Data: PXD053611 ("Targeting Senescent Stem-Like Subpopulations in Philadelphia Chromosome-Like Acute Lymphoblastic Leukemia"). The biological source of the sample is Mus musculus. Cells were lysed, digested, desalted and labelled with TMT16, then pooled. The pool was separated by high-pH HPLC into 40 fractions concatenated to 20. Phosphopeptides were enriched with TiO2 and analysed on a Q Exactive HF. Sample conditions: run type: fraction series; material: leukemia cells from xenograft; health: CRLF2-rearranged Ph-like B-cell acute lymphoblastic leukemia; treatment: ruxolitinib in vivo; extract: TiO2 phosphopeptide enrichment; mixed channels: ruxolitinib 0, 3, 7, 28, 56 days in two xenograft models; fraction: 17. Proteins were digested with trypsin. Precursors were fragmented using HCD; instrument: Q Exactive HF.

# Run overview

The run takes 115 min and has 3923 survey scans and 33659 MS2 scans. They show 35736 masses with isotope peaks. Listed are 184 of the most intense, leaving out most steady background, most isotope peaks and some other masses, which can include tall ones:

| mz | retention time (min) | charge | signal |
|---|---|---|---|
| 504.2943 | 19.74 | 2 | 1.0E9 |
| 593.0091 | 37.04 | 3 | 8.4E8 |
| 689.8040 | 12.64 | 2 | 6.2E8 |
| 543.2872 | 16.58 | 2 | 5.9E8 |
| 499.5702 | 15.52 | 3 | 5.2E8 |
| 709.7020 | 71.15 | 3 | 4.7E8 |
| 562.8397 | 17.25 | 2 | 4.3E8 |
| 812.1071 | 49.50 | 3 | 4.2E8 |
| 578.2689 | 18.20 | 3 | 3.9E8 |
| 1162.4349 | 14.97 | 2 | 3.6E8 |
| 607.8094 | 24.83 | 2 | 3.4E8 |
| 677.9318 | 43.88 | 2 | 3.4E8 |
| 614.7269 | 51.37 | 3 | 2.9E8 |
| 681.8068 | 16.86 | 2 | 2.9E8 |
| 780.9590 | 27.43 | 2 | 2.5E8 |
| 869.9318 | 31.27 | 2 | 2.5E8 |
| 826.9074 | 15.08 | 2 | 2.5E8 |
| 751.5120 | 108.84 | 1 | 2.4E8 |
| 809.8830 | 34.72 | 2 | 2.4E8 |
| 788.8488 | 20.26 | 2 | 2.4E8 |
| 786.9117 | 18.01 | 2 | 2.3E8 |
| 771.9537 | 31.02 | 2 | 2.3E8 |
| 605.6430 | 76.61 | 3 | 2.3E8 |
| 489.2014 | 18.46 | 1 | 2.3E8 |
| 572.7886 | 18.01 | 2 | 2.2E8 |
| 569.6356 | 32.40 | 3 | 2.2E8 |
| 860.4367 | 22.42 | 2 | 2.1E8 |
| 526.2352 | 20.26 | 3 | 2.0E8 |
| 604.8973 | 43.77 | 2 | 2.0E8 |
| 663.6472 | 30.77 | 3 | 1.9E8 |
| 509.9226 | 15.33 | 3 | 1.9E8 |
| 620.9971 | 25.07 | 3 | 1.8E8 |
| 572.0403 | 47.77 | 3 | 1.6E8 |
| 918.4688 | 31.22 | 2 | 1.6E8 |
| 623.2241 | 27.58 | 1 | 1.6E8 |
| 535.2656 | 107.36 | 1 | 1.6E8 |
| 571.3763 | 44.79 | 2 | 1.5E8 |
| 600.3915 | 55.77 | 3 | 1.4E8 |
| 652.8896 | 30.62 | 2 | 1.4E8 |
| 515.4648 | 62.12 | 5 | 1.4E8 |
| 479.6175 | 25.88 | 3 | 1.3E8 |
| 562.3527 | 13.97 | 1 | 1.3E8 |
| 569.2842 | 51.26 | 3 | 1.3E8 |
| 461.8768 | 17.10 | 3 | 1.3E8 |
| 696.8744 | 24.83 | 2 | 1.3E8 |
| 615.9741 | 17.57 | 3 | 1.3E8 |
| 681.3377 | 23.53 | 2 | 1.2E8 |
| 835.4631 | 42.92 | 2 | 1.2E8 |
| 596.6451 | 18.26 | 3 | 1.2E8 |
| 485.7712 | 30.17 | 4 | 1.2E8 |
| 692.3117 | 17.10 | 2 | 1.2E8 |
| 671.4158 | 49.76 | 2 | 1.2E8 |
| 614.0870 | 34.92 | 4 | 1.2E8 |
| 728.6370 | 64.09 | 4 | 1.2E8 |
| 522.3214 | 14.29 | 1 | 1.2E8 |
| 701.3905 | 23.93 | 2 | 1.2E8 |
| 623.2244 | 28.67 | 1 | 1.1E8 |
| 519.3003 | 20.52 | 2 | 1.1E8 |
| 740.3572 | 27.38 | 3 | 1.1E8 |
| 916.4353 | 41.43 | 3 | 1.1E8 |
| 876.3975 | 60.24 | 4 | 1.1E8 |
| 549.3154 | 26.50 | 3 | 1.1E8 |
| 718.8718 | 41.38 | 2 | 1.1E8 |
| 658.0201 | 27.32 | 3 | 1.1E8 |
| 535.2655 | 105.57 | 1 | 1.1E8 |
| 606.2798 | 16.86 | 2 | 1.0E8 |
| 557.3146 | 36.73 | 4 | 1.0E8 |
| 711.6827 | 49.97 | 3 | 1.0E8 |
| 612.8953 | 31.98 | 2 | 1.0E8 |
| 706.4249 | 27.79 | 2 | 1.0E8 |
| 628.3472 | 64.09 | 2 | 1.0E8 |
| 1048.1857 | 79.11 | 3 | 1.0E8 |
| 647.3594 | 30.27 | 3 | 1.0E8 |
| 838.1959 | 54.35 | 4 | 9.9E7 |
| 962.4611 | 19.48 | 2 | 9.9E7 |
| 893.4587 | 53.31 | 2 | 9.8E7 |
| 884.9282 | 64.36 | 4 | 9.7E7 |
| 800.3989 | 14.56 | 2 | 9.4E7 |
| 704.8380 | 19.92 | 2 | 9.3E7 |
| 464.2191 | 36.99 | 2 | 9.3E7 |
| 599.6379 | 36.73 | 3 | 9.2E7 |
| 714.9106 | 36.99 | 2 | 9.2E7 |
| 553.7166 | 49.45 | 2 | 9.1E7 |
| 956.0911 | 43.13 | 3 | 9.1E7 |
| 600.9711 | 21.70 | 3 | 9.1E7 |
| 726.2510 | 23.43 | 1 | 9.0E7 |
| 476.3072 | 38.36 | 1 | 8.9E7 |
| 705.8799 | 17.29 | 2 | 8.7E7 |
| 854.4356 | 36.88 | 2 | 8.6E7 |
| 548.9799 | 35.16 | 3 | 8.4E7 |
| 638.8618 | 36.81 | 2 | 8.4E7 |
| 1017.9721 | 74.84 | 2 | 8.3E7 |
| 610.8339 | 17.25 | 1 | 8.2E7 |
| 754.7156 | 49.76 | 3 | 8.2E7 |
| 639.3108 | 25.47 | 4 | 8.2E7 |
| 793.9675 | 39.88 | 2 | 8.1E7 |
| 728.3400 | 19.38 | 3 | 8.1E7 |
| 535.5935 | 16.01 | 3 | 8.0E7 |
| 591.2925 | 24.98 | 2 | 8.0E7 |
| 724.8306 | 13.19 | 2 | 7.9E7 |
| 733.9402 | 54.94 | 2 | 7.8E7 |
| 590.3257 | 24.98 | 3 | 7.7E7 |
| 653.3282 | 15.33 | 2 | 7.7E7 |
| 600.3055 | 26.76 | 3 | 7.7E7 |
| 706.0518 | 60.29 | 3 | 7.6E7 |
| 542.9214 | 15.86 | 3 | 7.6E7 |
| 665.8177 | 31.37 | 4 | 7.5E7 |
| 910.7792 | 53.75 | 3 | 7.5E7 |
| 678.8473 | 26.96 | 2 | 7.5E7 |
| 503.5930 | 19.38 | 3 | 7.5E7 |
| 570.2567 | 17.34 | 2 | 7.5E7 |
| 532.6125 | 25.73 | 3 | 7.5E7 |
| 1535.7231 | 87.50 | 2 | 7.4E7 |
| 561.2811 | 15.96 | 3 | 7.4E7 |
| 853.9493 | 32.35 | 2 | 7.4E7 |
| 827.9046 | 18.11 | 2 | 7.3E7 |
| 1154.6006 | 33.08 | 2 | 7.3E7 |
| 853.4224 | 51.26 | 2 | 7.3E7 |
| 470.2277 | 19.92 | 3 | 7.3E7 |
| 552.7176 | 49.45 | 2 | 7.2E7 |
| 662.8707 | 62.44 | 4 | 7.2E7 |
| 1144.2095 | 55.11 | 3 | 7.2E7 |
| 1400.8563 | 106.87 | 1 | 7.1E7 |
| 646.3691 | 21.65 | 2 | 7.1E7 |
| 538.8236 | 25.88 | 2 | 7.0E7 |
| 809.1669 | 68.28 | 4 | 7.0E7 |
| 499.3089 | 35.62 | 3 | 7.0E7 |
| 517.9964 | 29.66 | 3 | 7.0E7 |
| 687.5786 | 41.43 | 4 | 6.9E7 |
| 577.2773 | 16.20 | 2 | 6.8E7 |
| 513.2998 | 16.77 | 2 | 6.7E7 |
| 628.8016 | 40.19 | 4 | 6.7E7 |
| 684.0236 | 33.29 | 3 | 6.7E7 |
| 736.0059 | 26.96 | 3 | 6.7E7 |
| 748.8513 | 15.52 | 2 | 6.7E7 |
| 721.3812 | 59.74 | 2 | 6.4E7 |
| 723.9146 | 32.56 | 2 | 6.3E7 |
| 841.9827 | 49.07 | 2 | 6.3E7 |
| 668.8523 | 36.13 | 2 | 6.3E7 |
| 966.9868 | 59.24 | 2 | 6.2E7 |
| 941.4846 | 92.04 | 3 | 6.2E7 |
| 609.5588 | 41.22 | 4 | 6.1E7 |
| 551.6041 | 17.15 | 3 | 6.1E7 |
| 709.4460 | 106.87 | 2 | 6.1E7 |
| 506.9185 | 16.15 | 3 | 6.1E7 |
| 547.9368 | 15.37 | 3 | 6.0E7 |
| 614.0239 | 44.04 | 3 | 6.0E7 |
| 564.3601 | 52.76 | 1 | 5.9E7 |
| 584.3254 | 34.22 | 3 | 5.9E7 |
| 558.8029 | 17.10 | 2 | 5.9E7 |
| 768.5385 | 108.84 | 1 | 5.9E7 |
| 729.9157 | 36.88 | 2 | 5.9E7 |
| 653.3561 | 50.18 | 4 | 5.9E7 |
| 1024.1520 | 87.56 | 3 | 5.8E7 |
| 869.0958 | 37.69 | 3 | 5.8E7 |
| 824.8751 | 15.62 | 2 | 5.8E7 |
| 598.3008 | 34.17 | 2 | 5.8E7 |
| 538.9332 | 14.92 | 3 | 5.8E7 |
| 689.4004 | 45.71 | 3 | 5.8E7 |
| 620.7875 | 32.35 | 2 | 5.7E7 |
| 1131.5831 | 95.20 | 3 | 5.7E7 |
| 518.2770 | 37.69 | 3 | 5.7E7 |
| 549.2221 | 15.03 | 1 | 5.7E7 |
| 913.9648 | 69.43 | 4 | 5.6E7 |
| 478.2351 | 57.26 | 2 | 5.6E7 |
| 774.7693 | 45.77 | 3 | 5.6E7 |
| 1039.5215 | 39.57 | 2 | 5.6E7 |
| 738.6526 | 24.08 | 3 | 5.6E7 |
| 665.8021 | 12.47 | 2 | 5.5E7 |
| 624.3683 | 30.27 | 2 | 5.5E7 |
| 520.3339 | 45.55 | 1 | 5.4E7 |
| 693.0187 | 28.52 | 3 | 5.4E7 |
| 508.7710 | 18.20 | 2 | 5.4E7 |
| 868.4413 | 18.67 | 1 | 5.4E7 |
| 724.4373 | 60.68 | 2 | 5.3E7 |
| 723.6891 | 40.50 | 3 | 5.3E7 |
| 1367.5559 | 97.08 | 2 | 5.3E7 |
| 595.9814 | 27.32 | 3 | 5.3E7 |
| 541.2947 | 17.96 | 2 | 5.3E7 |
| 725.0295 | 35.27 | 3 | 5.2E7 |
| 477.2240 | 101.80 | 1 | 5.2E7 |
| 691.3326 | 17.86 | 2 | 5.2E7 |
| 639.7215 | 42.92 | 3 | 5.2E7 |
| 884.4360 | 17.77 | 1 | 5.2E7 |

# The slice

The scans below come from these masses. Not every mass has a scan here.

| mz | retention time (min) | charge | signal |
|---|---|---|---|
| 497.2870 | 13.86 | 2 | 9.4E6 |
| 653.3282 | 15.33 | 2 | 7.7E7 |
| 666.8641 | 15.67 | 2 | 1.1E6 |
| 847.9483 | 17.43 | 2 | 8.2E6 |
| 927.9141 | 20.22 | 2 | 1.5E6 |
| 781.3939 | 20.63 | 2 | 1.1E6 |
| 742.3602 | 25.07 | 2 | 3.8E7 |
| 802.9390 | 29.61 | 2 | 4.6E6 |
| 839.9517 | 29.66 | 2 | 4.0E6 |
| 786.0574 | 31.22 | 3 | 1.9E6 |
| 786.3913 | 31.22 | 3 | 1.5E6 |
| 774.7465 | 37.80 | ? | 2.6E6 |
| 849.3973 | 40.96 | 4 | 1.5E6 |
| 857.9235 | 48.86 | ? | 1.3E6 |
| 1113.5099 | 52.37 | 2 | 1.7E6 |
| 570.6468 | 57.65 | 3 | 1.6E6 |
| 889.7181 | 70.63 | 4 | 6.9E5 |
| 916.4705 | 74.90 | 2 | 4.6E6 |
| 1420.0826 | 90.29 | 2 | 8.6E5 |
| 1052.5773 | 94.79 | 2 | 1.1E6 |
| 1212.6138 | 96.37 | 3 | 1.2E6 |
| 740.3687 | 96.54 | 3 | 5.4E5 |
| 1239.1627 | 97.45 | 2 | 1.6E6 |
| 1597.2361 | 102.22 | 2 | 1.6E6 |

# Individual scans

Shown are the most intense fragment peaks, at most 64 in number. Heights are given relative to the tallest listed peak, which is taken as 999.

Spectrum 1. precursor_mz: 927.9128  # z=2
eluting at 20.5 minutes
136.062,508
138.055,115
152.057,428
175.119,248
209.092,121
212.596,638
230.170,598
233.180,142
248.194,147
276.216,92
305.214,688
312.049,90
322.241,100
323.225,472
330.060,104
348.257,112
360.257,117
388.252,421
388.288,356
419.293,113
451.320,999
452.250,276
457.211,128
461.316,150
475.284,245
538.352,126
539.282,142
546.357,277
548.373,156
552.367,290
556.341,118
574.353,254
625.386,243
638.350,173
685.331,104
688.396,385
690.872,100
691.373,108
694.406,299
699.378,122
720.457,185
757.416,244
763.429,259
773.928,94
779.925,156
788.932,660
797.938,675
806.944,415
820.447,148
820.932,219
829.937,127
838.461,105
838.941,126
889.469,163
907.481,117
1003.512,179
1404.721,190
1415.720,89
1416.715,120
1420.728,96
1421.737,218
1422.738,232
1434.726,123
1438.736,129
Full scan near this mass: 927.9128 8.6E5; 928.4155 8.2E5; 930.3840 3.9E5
Peak identities: y1 451.320, y2 538.352, y3 625.386, b1 452.250, b2 539.282, b3 638.350, y4-H3PO4 694.406, y6-H3PO4 838.461, b2-CH4SO 475.284, b3-CH4SO 574.353, b4-CH4SO 688.396, cleaved tag 305.214
Candidate sequences:
- (+304.21)-M(+15.99)SVNS(+79.97)GSS(+79.97)SSK(+304.21) (0.85)
- (+304.21)-M(+15.99)SVNS(+79.97)GS(+79.97)SSSK(+304.21) (0.05)
The peaks do not settle the modification site.

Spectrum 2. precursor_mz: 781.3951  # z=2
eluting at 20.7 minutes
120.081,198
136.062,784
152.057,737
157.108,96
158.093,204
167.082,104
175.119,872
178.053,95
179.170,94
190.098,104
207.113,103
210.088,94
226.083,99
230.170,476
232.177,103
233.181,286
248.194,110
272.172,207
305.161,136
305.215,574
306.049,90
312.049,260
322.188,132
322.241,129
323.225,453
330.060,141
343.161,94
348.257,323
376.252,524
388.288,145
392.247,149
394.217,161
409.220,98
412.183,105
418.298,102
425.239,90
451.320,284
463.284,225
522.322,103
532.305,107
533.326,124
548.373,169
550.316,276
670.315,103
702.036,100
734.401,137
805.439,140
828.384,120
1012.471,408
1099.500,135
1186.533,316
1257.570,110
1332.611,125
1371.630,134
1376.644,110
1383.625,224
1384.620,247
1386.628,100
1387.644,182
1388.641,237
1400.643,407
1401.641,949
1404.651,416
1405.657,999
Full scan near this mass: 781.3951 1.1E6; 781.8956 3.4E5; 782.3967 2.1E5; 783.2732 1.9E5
Peak identities: y1 175.119, y2 322.188, y3 409.220, y6 670.315, y8 828.384, y10 1012.471, y11 1099.500, y12 1186.533, b1 376.252, b2 463.284, b3 550.316, b5 734.401, b6 805.439, y1-H2O 157.108, y1-NH3 158.093, y2-NH3 305.161, b3-H2O 532.305, a1 348.257, a3 522.322, internal-SPSA 343.161, imm. F 120.081, cleaved tag 305.215
Candidate sequences:
- (+304.21)-ASSPSASSSSSFR (0.99)

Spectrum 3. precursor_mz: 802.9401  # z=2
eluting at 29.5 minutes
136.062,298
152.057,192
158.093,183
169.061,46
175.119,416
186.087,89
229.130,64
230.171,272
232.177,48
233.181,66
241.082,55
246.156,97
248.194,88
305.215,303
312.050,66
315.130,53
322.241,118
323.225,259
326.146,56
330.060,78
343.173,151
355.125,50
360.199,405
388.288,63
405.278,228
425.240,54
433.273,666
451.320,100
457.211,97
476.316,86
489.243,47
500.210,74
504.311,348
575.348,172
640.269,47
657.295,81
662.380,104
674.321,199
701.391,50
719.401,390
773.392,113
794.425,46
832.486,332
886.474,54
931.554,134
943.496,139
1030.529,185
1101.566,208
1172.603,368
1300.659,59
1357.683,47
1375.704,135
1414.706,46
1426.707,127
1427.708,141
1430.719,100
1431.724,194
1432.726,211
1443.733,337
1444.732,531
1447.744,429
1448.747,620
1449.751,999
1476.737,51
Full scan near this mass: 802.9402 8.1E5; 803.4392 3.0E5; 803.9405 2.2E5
Peak identities: y1 175.119, y2 246.156, y3 360.199, y4 489.243, y6 674.321, y7 773.392, y8 886.474, y9 943.496, y10 1030.529, y11 1101.566, y12 1172.603, b1 433.273, b2 504.311, b3 575.348, b4 662.380, b5 719.401, b6 832.486, b7 931.554, y1-NH3 158.093, y2-NH3 229.130, y3-NH3 343.173, y6-NH3 657.295, b5-H2O 701.391, a1 405.278, a2 476.316, precursor-NH3 2+ 794.425, internal-GQ 186.087, internal-GQE 315.130, cleaved tag 305.215
Candidate sequences:
- (+304.21)-QAASGLVGQENAR (0.99)

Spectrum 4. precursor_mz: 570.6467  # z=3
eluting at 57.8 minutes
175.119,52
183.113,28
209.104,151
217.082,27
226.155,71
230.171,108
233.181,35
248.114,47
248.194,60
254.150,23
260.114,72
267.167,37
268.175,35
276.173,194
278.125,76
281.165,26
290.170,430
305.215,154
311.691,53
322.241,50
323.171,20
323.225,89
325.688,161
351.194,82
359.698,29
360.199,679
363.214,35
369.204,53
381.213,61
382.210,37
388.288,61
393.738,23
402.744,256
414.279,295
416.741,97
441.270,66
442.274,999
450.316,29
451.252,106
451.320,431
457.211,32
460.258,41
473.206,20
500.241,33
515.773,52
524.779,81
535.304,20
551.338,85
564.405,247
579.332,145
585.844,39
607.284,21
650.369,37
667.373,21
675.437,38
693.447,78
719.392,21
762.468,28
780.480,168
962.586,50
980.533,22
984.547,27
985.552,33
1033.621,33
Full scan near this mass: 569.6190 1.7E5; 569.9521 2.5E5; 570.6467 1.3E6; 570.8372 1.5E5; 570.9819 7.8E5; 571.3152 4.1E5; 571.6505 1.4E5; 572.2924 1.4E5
Peak identities: y1 451.320, y2 564.405, y3 693.447, y4 780.480, b1 442.274, b2 579.332, b2 2+ 290.170, b3 650.369, b3 2+ 325.688, y3-H2O 675.437, y4-H2O 762.468, y6-H3PO4 962.586, y7-H3PO4 1033.621, y8-H3PO4 2+ 585.844, b2-H2O 2+ 281.165, b4-H3PO4 719.392, b4-H3PO4 2+ 360.199, b5-H3PO4 2+ 416.741, b6-H3PO4 2+ 460.258, b6-H2O 2+ 500.241, b7-H3PO4 2+ 524.779, a1 414.279, a2 551.338, internal-HA 209.104, internal-SE 217.082, cleaved tag 305.215
Candidate sequences:
- (+304.21)-HHAS(+79.97)ISELK(+304.21) (0.99)

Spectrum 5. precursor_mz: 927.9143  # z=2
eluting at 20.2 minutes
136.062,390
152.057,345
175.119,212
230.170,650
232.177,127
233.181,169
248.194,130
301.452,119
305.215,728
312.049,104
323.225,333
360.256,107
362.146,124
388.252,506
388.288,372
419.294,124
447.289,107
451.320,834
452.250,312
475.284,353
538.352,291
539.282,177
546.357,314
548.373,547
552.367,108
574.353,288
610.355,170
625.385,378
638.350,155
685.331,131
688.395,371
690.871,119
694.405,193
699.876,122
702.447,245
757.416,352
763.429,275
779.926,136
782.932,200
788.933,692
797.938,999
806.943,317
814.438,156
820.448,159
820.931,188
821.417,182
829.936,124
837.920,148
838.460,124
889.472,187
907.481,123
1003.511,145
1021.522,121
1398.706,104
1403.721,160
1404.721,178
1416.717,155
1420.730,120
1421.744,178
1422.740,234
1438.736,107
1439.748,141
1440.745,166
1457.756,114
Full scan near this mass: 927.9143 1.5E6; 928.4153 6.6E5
Same precursor as scan 1 and at about the same time. Shared peaks include scan 1's b1, b2, b3, y1, y2 and y3.
Peak identities: y1 451.320, y2 538.352, y3 625.385, b1 452.250, b2 539.282, b3 638.350, y4-H3PO4 694.405, y6-H3PO4 838.460, b2-CH4SO 475.284, b3-CH4SO 574.353, b4-CH4SO 688.395, b5-H3PO4 821.417, a3 610.355, cleaved tag 305.215
Candidate sequences:
- (+304.21)-M(+15.99)SVNS(+79.97)GSS(+79.97)SSK(+304.21) (0.90)
- (+304.21)-M(+15.99)SVNS(+79.97)GS(+79.97)SSSK(+304.21) (0.05)
The peaks do not settle the modification site.

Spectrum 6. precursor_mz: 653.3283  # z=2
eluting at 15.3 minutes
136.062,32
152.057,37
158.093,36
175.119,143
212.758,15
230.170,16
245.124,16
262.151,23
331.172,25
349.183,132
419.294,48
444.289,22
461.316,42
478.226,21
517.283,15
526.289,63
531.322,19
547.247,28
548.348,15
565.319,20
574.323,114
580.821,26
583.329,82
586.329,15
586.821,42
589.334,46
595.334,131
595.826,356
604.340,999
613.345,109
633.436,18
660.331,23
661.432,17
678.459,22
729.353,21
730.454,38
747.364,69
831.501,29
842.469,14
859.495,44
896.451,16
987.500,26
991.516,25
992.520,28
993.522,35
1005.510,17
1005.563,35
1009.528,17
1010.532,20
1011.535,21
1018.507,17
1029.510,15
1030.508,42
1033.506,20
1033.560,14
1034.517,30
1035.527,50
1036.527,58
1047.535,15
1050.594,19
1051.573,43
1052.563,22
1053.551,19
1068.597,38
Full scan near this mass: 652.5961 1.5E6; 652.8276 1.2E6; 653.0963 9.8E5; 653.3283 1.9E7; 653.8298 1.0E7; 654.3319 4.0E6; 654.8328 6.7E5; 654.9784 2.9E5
Peak identities: y1 175.119, y2 262.151, y3 349.183, y4 478.226, b1 461.316, b2 548.348, b3 661.432, y1-NH3 158.093, y2-NH3 245.124, y3-H2O 331.172, y5-H3PO4 547.247, y6-H3PO4 660.331, y7-H3PO4 747.364, b2-NH3 531.322, b4-H3PO4 730.454, b5-H3PO4 859.495, b7-H3PO4 1033.560, b7-H3PO4 2+ 517.283, a3 633.436, precursor-H3PO4 2+ 604.340
Candidate sequences:
- (+304.21)-RSIS(+79.97)ESSR (0.99)

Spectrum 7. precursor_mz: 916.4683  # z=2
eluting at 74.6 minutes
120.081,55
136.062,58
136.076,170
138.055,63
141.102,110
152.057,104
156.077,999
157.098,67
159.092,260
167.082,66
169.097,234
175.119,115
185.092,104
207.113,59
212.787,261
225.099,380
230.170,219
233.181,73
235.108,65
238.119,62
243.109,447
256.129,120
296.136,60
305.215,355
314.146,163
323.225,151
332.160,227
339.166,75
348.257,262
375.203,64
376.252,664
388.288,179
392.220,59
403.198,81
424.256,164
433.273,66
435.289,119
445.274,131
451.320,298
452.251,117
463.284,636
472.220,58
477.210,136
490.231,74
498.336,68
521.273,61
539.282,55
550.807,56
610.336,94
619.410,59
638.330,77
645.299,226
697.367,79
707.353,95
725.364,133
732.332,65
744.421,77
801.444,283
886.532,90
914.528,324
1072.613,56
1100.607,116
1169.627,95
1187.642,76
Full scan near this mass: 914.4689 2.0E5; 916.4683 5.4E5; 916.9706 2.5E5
Peak identities: y1 156.077, y2 243.109, y3 314.146, y4 477.210, y6 645.299, y7 732.332, b1 376.252, b2 463.284, b5 744.421, b6 801.444, b7 914.528, b8 1100.607, b9 1187.642, y2-H2O 225.099, y3-H2O 296.136, b2-H2O 445.274, b9-H2O 1169.627, a1 348.257, a2 435.289, a7 886.532, a8 1072.613, internal-PA-CO 141.102, internal-SP-CO 157.098, internal-SP-H2O 167.082, internal-PA 169.097, internal-SP 185.092, internal-AY-CO 207.113, internal-AY 235.108, internal-SPA-H2O 238.119, internal-SPA 256.129, internal-PAY 332.160, internal-PPSG 339.166, internal-PAYA 403.198, internal-PPSGL 452.251, internal-PAYAS 490.231, internal-PPSGLW 638.330, imm. Y 136.076, imm. W 159.092, cleaved tag 305.215
Candidate sequences:
- (+304.21)-ASPPSGLWSPAYASH (0.99)

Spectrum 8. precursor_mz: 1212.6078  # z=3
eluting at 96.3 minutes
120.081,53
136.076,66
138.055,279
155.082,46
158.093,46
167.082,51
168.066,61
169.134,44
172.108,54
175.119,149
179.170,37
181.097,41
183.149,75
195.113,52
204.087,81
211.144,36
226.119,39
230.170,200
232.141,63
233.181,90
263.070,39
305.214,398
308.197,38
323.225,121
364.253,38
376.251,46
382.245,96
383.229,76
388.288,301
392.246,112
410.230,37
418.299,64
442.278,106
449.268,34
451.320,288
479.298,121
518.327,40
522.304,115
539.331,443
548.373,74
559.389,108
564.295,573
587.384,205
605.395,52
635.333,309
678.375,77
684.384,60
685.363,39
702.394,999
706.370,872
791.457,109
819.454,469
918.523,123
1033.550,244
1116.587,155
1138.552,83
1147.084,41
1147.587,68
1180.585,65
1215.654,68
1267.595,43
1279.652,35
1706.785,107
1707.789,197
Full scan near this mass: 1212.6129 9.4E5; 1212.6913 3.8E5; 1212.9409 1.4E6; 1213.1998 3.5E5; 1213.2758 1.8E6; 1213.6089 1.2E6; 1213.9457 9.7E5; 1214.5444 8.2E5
Peak identities: y1 175.119, y2 232.141, y4 442.278, y5 539.331, y6 702.394, y10 1138.552, y11 1267.595, b1 392.246, b2 449.268, b3 564.295, b4 635.333, b5 706.370, b6 819.454, b7 918.523, b8 1033.550, b9 1180.585, b10 1279.652, y1-NH3 158.093, y5-NH3 522.304, y6-NH3 685.363, y15-CH4SO 1706.785, b9-CH4SO 1116.587, b10-CH4SO 1215.654, a1 364.253, a5 678.375, a6 791.457, internal-PG 155.082, internal-PL-CO 183.149, internal-PP 195.113, internal-PL 211.144, internal-DM(+15.99) 263.070, internal-PPL 308.197, internal-PGK(+304.21) 587.384, imm. F 120.081, imm. Y 136.076, cleaved tag 305.214, y15-CH4SO 13C 1707.789
Candidate sequences:
- (+304.21)-SGDAAIVDM(+15.99)VPGK(+304.21)PM(+15.99)C(+57.02)VESFSDYPPLGR (0.98)

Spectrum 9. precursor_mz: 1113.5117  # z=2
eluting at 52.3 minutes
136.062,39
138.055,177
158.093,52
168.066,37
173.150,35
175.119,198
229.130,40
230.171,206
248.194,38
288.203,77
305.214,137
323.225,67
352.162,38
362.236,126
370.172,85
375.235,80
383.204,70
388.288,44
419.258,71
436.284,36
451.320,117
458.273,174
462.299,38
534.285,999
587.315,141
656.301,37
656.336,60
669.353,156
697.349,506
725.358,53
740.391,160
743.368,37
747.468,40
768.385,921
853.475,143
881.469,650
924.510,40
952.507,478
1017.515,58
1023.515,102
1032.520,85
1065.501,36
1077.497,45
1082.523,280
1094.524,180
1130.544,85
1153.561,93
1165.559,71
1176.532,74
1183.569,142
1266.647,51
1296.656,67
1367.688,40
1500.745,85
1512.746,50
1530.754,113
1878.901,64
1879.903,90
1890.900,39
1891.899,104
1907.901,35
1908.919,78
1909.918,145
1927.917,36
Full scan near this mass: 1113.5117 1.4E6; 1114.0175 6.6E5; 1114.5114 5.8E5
Peak identities: y1 175.119, y2 288.203, y3 375.235, b1 362.236, b2 419.258, b3 534.285, b4 697.349, b5 768.385, b6 881.469, b7 952.507, y1-NH3 158.093, y4-CH4SO 458.273, y5-CH4SO 587.315, y11-H3PO4 1176.532, a4 669.353, a5 740.391, a6 853.475, a7 924.510, cleaved tag 305.214
Candidate sequences:
- (+304.21)-GGDYALAPGS(+79.97)QSSEM(+15.99)SLR (0.35)
- (+304.21)-GGDYALAPGSQSS(+79.97)EM(+15.99)SLR (0.30)
- (+304.21)-GGDYALAPGSQS(+79.97)SEM(+15.99)SLR (0.25)
The peaks do not settle the modification site.

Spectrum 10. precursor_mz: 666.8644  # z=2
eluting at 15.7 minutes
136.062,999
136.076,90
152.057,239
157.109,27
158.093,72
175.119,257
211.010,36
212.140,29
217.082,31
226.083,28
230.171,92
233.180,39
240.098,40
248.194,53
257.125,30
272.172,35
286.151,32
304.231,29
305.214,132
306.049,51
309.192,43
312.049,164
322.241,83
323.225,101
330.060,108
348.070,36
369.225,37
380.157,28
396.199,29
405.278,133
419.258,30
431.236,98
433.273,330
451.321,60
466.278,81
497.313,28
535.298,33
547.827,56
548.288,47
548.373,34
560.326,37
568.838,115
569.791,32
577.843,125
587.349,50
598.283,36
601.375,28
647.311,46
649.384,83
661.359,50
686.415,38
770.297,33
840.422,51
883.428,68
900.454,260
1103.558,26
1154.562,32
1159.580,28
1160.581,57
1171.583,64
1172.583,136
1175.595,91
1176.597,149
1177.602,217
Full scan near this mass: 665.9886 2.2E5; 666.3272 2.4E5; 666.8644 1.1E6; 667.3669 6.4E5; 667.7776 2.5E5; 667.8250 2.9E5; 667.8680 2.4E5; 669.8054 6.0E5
Peak identities: y1 175.119, y3 431.236, y5 647.311, y8 900.454, b1 433.273, b3 587.349, b4 686.415, y1-H2O 157.109, y1-NH3 158.093, y2-NH3 286.151, y8-NH3 883.428, a1 405.278, internal-PGVSEQ 598.283, cleaved tag 305.214
Candidate sequences:
- (+304.21)-QPGVSEQQR (0.99)

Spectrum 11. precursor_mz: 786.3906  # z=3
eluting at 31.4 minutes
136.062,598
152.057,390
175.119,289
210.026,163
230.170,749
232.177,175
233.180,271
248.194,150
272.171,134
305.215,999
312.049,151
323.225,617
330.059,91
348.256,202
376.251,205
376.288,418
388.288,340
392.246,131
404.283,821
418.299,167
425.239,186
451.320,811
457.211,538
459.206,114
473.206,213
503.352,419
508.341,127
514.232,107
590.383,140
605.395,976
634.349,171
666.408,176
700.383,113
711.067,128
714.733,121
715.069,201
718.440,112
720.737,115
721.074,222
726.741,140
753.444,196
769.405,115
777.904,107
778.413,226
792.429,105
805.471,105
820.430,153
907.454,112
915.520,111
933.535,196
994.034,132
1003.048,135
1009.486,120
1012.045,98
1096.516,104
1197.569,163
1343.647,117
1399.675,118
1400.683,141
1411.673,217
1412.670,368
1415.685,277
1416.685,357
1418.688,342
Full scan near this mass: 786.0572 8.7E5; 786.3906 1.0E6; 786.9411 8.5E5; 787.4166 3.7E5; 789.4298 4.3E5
Peak identities: y1 451.320, y2 508.341, y3 605.395, b1 404.283, b2 503.352, b3 590.383, b4 718.440, b5 805.471, b6 933.535, b6-H2O 915.520, b11-H3PO4 2+ 700.383, a1 376.288, cleaved tag 305.215
Candidate sequences:
- (+304.21)-VVSQSQPGSRS(+79.97)SS(+79.97)PGK(+304.21) with an M+1 precursor (0.40)
- (+304.21)-VVSQSQPGS(+79.97)RSSS(+79.97)PGK(+304.21) with an M+1 precursor (0.30)
- (+304.21)-VVSQSQPGSRSS(+79.97)S(+79.97)PGK(+304.21) with an M+1 precursor (0.10)
- (+304.21)-VVSQSQPGSRS(+79.97)S(+79.97)SPGK(+304.21) with an M+1 precursor (0.10)
The peaks do not settle the modification site.

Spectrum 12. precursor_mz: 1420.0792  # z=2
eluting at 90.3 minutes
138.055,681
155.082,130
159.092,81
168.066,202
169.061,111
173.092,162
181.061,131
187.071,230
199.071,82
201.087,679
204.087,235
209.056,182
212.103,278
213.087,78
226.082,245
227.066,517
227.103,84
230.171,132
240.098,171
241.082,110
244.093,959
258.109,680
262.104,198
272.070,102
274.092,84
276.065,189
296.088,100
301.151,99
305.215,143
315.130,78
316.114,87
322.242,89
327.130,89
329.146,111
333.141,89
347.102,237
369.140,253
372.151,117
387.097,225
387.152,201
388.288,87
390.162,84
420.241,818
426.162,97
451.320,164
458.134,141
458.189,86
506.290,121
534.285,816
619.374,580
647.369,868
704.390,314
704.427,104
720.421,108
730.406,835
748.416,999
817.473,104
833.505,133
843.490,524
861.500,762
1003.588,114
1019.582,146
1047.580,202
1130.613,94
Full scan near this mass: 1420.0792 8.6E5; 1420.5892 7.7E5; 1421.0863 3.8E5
Peak identities: y2 262.104, y3 333.141, y4 390.162, b1 420.241, b2 534.285, b3 647.369, b4 748.416, b5 861.500, b6 1047.580, y2-H2O 244.093, y3-H2O 315.130, y3-NH3 316.114, y4-H2O 372.151, b4-H2O 730.406, b5-H2O 843.490, b7-H3PO4 1130.613, a2 506.290, a3 619.374, a4 720.421, a5 833.505, a6 1019.582, internal-GE-H2O 169.061, internal-AE-CO 173.092, internal-GE 187.071, internal-AE 201.087, internal-AGE-H2O 240.098, internal-AGE 258.109, internal-C(+57.02)D 276.065, internal-AAEG 329.146, internal-C(+57.02)DA 347.102, internal-AGEE 387.152, imm. W 159.092, cleaved tag 305.215
Candidate sequences:
- (+304.21)-DNLTLWT(+79.97)SDSAGEEC(+57.02)DAAEGAEN (0.40)
- (+304.21)-DNLTLWTS(+79.97)DSAGEEC(+57.02)DAAEGAEN (0.25)
- (+304.21)-DNLTLWTSDS(+79.97)AGEEC(+57.02)DAAEGAEN (0.20)
The peaks do not settle the modification site.

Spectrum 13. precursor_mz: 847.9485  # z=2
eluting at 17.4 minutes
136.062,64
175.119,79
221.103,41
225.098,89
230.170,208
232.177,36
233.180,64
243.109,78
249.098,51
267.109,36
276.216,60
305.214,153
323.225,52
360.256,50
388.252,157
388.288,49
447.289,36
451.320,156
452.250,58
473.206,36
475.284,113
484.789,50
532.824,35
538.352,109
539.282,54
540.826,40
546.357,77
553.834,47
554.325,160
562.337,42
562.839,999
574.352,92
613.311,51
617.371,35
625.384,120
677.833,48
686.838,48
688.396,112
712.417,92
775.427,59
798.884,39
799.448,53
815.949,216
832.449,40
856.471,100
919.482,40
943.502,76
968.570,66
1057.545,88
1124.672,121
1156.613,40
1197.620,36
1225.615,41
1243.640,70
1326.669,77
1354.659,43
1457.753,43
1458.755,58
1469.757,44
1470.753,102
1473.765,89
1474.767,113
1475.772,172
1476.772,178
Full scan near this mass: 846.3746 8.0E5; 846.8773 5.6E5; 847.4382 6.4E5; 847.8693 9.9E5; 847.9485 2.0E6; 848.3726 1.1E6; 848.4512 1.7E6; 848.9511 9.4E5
Compared with scan 1, this peptide measures about 159.93 Da lighter. The peaks in common include scan 1's b1, b2, y1, y2 and y3.
Peak identities: y1 451.320, y2 538.352, y3 625.384, y4 712.417, y5 799.448, y6 856.471, y7 943.502, y8 1057.545, y9 1156.613, y10 1243.640, b1 452.250, b2 539.282, b2-CH4SO 475.284, b3-CH4SO 574.352, b4-CH4SO 688.396, b5-CH4SO 775.427, b6-CH4SO 832.449, b7-CH4SO 919.482, precursor-CH4SO 2+ 815.949, cleaved tag 305.214
Candidate sequences:
- (+304.21)-M(+15.99)SVNSGSSSSK(+304.21) (0.99)

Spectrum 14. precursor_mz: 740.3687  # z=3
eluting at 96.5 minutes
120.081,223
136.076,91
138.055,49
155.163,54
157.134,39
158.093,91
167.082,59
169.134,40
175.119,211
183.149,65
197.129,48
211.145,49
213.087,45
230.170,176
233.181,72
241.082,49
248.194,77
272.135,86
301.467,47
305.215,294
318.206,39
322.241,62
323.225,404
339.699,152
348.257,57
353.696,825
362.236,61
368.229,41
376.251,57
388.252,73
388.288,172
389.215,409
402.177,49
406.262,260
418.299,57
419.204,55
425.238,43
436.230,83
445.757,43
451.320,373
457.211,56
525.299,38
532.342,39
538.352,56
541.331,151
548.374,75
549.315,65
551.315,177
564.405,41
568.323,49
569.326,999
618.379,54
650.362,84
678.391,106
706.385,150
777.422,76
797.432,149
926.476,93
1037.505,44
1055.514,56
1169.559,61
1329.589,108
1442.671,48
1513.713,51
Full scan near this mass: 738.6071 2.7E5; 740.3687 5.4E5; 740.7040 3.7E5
Peak identities: y1 175.119, y3 436.230, y4 549.315, y5 650.362, y6 797.432, y7 926.476, y8 1055.514, y9 1169.559, y10 1329.589, y11 1442.671, y12 1513.713, b1 406.262, b2 569.326, b3 706.385, b3 2+ 353.696, b4 777.422, b4 2+ 389.215, b5 2+ 445.757, y1-NH3 158.093, y2-NH3 272.135, y3-NH3 419.204, y8-H2O 1037.505, b2-H2O 551.315, a2 541.331, a3 678.391, imm. F 120.081, imm. Y 136.076, cleaved tag 305.215
Candidate sequences:
- (+304.21)-TYHALC(+57.02)NEEFTIFNR (0.99)

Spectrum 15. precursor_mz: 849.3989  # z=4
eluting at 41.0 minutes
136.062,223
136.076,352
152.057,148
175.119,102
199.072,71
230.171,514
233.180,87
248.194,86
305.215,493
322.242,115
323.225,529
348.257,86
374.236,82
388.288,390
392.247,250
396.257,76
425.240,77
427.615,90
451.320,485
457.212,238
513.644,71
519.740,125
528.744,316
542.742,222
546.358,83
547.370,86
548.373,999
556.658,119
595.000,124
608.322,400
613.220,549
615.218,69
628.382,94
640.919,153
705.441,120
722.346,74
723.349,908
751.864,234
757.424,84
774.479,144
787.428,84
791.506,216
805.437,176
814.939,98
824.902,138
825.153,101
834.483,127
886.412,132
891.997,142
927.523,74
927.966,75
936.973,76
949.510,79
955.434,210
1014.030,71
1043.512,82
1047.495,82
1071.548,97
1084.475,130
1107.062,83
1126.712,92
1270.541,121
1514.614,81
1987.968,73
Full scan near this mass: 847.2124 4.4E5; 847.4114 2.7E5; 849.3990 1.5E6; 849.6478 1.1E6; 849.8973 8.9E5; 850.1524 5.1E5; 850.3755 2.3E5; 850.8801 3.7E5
Peak identities: y1 451.320, y4 791.506, y4 2+ 396.257, y6 2+ 640.919, y6 3+ 427.615, y7 2+ 705.441, y8 3+ 513.644, y9 2+ 834.483, y9 3+ 556.658, y10 2+ 891.997, y10 3+ 595.000, y11 2+ 949.510, y12 2+ 1014.030, y13 2+ 1071.548, y14 2+ 1107.062, b1 392.247, b3 608.322, b4 723.349, b5 886.412, y4-NH3 774.479, b6-H3PO4 955.434, b7-H3PO4 1084.475, b9-H3PO4 1270.541, b11-H3PO4 1514.614, precursor-H3PO4 4+ 824.902, imm. Y 136.076, cleaved tag 305.215, precursor-H3PO4 4+ 13C 825.153
Candidate sequences:
- (+304.21)-STDDYS(+79.97)EADEDDEEEGK(+304.21)PSRK(+304.21) (0.99)

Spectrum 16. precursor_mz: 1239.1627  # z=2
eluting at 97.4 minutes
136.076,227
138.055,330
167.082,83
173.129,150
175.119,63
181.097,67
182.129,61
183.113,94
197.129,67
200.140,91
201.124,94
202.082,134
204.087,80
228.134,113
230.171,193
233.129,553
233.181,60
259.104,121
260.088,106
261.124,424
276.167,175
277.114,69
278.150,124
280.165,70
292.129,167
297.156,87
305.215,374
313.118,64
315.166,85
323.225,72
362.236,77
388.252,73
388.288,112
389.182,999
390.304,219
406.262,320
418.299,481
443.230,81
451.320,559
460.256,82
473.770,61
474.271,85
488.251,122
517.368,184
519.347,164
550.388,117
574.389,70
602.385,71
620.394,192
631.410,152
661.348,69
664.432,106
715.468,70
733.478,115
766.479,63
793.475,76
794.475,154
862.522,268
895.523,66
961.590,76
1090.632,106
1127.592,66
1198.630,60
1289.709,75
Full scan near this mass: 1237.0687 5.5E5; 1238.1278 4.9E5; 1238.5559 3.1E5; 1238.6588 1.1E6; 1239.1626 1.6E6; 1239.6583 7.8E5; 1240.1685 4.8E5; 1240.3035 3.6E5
Peak identities: y1 451.320, y2 550.388, y3 664.432, y4 793.475, b1 406.262, b2 519.347, b3 620.394, b4 733.478, b5 862.522, b6 961.590, b7 1090.632, b3-H2O 602.385, b4-H2O 715.468, cleaved tag 305.215, y4 13C 794.475
Candidate sequences:
- (+304.21)-TITLEVEPS(+79.97)DTIENVK(+304.21) with an M+1 precursor (0.65)
- (+304.21)-TITLEVEPSDT(+79.97)IENVK(+304.21) with an M+1 precursor (0.30)
The peaks do not settle the modification site.

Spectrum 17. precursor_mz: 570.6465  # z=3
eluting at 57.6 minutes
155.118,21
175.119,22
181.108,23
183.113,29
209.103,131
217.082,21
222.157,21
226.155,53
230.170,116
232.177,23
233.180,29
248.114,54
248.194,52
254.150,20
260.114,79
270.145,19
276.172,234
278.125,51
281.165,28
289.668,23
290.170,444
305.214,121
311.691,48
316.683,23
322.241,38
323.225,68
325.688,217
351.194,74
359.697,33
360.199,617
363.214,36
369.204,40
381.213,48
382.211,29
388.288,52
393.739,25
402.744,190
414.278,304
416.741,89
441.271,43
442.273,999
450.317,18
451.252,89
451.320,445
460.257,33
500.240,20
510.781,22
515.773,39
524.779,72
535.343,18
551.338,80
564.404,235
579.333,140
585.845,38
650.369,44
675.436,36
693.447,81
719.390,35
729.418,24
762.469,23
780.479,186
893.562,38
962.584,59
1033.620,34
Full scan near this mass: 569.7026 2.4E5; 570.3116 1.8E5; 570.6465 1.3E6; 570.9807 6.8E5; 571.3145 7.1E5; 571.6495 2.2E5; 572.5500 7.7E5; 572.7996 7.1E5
The same precursor as scan 4 and at about the same time. Shared peaks include scan 4's b2, b2 2+, b3, b3 2+, y1, y2, y3 and y4.
Peak identities: y1 451.320, y2 564.404, y3 693.447, y4 780.479, y5 893.562, b1 442.273, b2 579.333, b2 2+ 290.170, b3 650.369, b3 2+ 325.688, y3-H2O 675.436, y4-H2O 762.469, y6-H3PO4 962.584, y7-H3PO4 1033.620, y8-H3PO4 2+ 585.845, b2-H2O 2+ 281.165, b3-H2O 2+ 316.683, b4-H3PO4 719.390, b4-H3PO4 2+ 360.199, b5-H3PO4 2+ 416.741, b6-H3PO4 2+ 460.257, b6-H2O 2+ 500.240, b7-H3PO4 2+ 524.779, a1 414.278, a2 551.338, internal-HA-CO 181.108, internal-HA 209.103, internal-SE 217.082, cleaved tag 305.214
Candidate sequences:
- (+304.21)-HHAS(+79.97)ISELK(+304.21) (0.99)

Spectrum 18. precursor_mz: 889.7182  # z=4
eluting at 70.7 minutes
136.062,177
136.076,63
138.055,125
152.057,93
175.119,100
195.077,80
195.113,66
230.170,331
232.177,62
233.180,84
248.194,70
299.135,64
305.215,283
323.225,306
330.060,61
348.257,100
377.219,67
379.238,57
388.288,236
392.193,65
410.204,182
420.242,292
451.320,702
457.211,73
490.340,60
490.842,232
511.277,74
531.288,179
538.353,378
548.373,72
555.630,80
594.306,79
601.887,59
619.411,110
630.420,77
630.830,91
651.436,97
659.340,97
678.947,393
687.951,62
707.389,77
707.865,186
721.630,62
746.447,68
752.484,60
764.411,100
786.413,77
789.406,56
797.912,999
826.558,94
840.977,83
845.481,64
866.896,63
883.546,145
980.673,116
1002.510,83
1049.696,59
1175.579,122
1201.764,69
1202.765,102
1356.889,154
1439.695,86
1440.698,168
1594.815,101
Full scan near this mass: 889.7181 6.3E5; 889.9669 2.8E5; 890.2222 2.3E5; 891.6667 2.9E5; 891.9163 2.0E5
Peak identities: y1 451.320, y3 980.673, y3 2+ 490.842, b1 420.242, b3 594.306, b4 707.389, b5 764.411, b10 2+ 630.830, b11 2+ 659.340, b12 2+ 707.865, y4-H3PO4 1049.696, y6-H3PO4 2+ 630.420, y7-H3PO4 1356.889, y7-H3PO4 2+ 678.947, y11-H3PO4 2+ 883.546, b14-H3PO4 1594.815, b14-H3PO4 2+ 797.912, b18-H3PO4 2+ 1002.510, internal-PP 195.113, internal-PPSQ 410.204, cleaved tag 305.215
Candidate sequences:
- (+304.21)-DSSLGPGRGEGPPT(+79.97)PPSQPPLS(+79.97)PK(+304.21)K(+304.21) (0.99)

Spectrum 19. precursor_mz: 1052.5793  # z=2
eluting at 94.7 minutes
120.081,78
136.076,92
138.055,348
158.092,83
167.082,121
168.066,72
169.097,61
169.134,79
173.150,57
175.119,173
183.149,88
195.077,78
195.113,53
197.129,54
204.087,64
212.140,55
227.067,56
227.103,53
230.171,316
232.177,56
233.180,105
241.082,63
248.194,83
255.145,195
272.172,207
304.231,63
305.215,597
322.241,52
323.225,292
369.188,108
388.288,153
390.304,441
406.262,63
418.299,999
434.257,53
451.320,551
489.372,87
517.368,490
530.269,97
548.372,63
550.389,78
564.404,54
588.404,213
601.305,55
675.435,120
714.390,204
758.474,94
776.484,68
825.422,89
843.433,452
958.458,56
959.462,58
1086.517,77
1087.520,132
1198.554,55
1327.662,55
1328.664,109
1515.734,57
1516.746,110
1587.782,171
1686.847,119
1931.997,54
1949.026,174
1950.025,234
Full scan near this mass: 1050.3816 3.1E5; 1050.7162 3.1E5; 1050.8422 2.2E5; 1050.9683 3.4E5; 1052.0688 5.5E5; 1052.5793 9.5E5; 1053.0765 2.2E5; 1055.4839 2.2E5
Peak identities: y1 175.119, y2 272.172, y5 530.269, y6 601.305, y7 714.390, y8 843.433, y9 958.458, y11 1086.517, y13 1327.662, y15 1515.734, b1 418.299, b2 517.368, b3 588.404, b4 675.435, b5 776.484, y1-NH3 158.092, y2-NH3 255.145, y3-NH3 369.188, y8-H2O 825.422, b5-H2O 758.474, a1 390.304, a2 489.372, cleaved tag 305.215, y9 13C 959.462, y11 13C 1087.520, y13 13C 1328.664, y15 13C 1516.746
Candidate sequences:
- (+304.21)-LVASTLQGADELAGSNPR with an M+1 precursor (0.98)

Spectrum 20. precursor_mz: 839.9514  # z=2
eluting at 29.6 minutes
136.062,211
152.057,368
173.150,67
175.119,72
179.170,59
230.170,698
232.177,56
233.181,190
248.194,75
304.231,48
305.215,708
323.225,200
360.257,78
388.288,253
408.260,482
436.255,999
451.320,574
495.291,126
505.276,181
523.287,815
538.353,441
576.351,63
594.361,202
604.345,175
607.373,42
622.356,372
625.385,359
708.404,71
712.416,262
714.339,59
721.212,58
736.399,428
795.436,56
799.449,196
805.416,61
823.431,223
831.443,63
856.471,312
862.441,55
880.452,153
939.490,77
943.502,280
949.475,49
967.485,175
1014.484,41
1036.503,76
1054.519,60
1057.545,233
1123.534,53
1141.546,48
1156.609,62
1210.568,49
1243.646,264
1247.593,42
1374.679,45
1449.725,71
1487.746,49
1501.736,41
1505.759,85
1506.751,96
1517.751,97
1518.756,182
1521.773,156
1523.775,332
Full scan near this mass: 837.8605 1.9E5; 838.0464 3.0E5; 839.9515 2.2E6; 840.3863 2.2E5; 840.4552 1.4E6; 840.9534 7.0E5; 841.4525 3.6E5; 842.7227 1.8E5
Compared with scan 13, this peptide measures about 15.99 Da lighter. Recurring here: that scan's y3, y4, y5, y6, y7, y8, y9 and y10. Moved by the same mass: scan 13's b1 to 436.255, b2 to 523.287.
Peak identities: y1 451.320, y2 538.353, y3 625.385, y4 712.416, y5 799.449, y6 856.471, y7 943.502, y8 1057.545, y9 1156.609, y10 1243.646, b1 436.255, b2 523.287, b3 622.356, b4 736.399, b5 823.431, b6 880.452, b7 967.485, b8 1054.519, b9 1141.546, y3-H2O 607.373, b2-H2O 505.276, b3-H2O 604.345, b5-H2O 805.416, b6-H2O 862.441, b7-H2O 949.475, b8-H2O 1036.503, b9-H2O 1123.534, b10-H2O 1210.568, a1 408.260, a2 495.291, a3 594.361, a4 708.404, a5 795.436, a7 939.490, precursor-NH3 2+ 831.443, cleaved tag 305.215
Candidate sequences:
- (+304.21)-MSVNSGSSSSK(+304.21) (0.99)

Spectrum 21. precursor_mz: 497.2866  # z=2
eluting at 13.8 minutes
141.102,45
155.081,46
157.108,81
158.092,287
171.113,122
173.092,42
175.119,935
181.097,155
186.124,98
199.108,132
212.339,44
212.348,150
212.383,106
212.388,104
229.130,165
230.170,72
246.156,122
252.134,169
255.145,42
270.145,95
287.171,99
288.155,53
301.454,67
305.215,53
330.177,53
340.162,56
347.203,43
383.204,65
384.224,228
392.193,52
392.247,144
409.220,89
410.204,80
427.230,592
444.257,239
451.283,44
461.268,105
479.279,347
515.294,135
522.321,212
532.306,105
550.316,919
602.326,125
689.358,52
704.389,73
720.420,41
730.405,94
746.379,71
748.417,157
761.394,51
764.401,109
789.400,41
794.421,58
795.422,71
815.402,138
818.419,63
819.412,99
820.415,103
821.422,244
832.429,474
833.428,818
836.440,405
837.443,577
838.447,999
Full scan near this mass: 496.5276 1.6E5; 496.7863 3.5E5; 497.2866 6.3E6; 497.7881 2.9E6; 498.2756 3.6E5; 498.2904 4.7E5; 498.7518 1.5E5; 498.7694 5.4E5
Peak identities: y1 175.119, y2 246.156, y3 347.203, y4 444.257, y5 515.294, y6 602.326, b1 392.247, b2 479.279, b3 550.316, b5 748.417, y1-H2O 157.108, y1-NH3 158.092, y2-NH3 229.130, y3-NH3 330.177, y4-NH3 427.230, b2-H2O 461.268, b3-H2O 532.306, b5-H2O 730.405, a2 451.283, a3 522.321, a5 720.420, internal-TA-H2O 155.081, internal-PT-CO 171.113, internal-TA 173.092, internal-PT-H2O 181.097, internal-PT 199.108, internal-APT-H2O 252.134, internal-APT 270.145, cleaved tag 305.215
Candidate sequences:
- (+304.21)-SSAPTAR (0.99)

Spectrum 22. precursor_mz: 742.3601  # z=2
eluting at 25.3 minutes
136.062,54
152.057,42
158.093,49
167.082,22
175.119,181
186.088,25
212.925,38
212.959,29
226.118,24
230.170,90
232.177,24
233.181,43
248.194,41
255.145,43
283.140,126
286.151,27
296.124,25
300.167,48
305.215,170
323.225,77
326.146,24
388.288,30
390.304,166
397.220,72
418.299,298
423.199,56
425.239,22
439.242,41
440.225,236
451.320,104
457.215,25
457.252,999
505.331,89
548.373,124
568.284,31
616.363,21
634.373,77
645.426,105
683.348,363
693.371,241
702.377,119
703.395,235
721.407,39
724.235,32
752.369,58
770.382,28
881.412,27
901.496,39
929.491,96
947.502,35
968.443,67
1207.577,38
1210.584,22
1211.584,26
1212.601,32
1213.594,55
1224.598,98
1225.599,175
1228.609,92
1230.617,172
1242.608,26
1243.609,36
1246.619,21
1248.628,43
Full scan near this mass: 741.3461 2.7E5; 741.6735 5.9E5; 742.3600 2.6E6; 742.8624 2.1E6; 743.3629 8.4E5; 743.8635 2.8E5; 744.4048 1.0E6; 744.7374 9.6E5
Peak identities: y1 175.119, y4 457.252, y6 683.348, b1 418.299, b2 505.331, b3 634.373, y1-NH3 158.093, y2-NH3 286.151, y4-H2O 439.242, y4-NH3 440.225, y5-H2O 568.284, y7-H3PO4 752.369, y8-H3PO4 881.412, y9-H3PO4 968.443, b3-H2O 616.363, b4-H3PO4 703.395, b6-H3PO4 929.491, a1 390.304, precursor-H3PO4 2+ 693.371, internal-GQ 186.088, internal-PGQ 283.140, cleaved tag 305.215
Candidate sequences:
- (+304.21)-ISES(+79.97)PEPGQR (0.99)

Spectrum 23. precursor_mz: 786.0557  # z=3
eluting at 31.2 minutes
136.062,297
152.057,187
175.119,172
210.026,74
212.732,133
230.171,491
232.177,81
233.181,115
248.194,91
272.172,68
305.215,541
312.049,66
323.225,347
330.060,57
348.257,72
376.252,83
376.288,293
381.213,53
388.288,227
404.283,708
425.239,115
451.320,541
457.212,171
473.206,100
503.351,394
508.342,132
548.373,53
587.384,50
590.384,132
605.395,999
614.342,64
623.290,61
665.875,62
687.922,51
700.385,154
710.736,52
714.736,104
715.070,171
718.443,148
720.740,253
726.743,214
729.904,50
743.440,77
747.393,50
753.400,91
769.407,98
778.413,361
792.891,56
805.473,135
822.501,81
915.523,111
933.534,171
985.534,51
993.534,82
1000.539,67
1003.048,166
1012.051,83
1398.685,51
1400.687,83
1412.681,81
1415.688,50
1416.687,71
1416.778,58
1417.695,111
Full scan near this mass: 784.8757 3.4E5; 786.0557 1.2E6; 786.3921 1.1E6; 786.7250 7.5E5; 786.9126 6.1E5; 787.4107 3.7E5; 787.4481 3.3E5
Peak identities: y1 451.320, y2 508.342, y3 605.395, b1 404.283, b2 503.351, b3 590.384, b4 718.443, b5 805.473, b6 933.534, b10 2+ 665.875, b12 2+ 792.891, y3-H2O 587.384, b6-H2O 915.523, b11-H3PO4 2+ 700.385, a1 376.288, precursor-H3PO4 3+ 753.400, cleaved tag 305.215
Candidate sequences:
- (+304.21)-VVSQSQPGSRS(+79.97)SS(+79.97)PGK(+304.21) (0.80)
- (+304.21)-VVSQSQPGSRSS(+79.97)S(+79.97)PGK(+304.21) (0.10)
- (+304.21)-VVSQSQPGS(+79.97)RSSS(+79.97)PGK(+304.21) (0.05)
The peaks do not settle the modification site.

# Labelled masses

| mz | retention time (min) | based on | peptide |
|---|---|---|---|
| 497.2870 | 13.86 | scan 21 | (+304.21)-SSAPTAR |
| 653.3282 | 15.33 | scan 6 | (+304.21)-RSIS(+79.97)ESSR |
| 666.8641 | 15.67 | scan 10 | (+304.21)-QPGVSEQQR |
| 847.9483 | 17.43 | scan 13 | (+304.21)-M(+15.99)SVNSGSSSSK(+304.21) |
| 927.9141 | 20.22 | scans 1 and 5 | (+304.21)-M(+15.99)SVNS(+79.97)GSS(+79.97)SSK(+304.21) (site uncertain) |
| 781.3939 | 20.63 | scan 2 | (+304.21)-ASSPSASSSSSFR |
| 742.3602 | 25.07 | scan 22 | (+304.21)-ISES(+79.97)PEPGQR |
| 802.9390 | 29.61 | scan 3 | (+304.21)-QAASGLVGQENAR |
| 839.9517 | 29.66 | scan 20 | (+304.21)-MSVNSGSSSSK(+304.21) |
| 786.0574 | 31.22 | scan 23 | (+304.21)-VVSQSQPGSRS(+79.97)SS(+79.97)PGK(+304.21) (site uncertain) |
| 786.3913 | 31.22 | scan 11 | (+304.21)-VVSQSQPGSRS(+79.97)SS(+79.97)PGK(+304.21) with an M+1 precursor (site uncertain) |
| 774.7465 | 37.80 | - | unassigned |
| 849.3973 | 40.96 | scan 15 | (+304.21)-STDDYS(+79.97)EADEDDEEEGK(+304.21)PSRK(+304.21) |
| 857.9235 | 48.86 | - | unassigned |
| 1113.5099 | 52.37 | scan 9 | (+304.21)-GGDYALAPGS(+79.97)QSSEM(+15.99)SLR (site uncertain) |
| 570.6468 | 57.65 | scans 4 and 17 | (+304.21)-HHAS(+79.97)ISELK(+304.21) |
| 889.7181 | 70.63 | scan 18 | (+304.21)-DSSLGPGRGEGPPT(+79.97)PPSQPPLS(+79.97)PK(+304.21)K(+304.21) |
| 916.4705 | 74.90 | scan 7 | (+304.21)-ASPPSGLWSPAYASH |
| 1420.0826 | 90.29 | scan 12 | (+304.21)-DNLTLWT(+79.97)SDSAGEEC(+57.02)DAAEGAEN (site uncertain) |
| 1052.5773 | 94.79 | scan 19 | (+304.21)-LVASTLQGADELAGSNPR with an M+1 precursor |
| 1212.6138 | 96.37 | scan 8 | (+304.21)-SGDAAIVDM(+15.99)VPGK(+304.21)PM(+15.99)C(+57.02)VESFSDYPPLGR |
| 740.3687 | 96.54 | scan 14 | (+304.21)-TYHALC(+57.02)NEEFTIFNR |
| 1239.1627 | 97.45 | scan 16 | (+304.21)-TITLEVEPS(+79.97)DTIENVK(+304.21) with an M+1 precursor (site uncertain) |
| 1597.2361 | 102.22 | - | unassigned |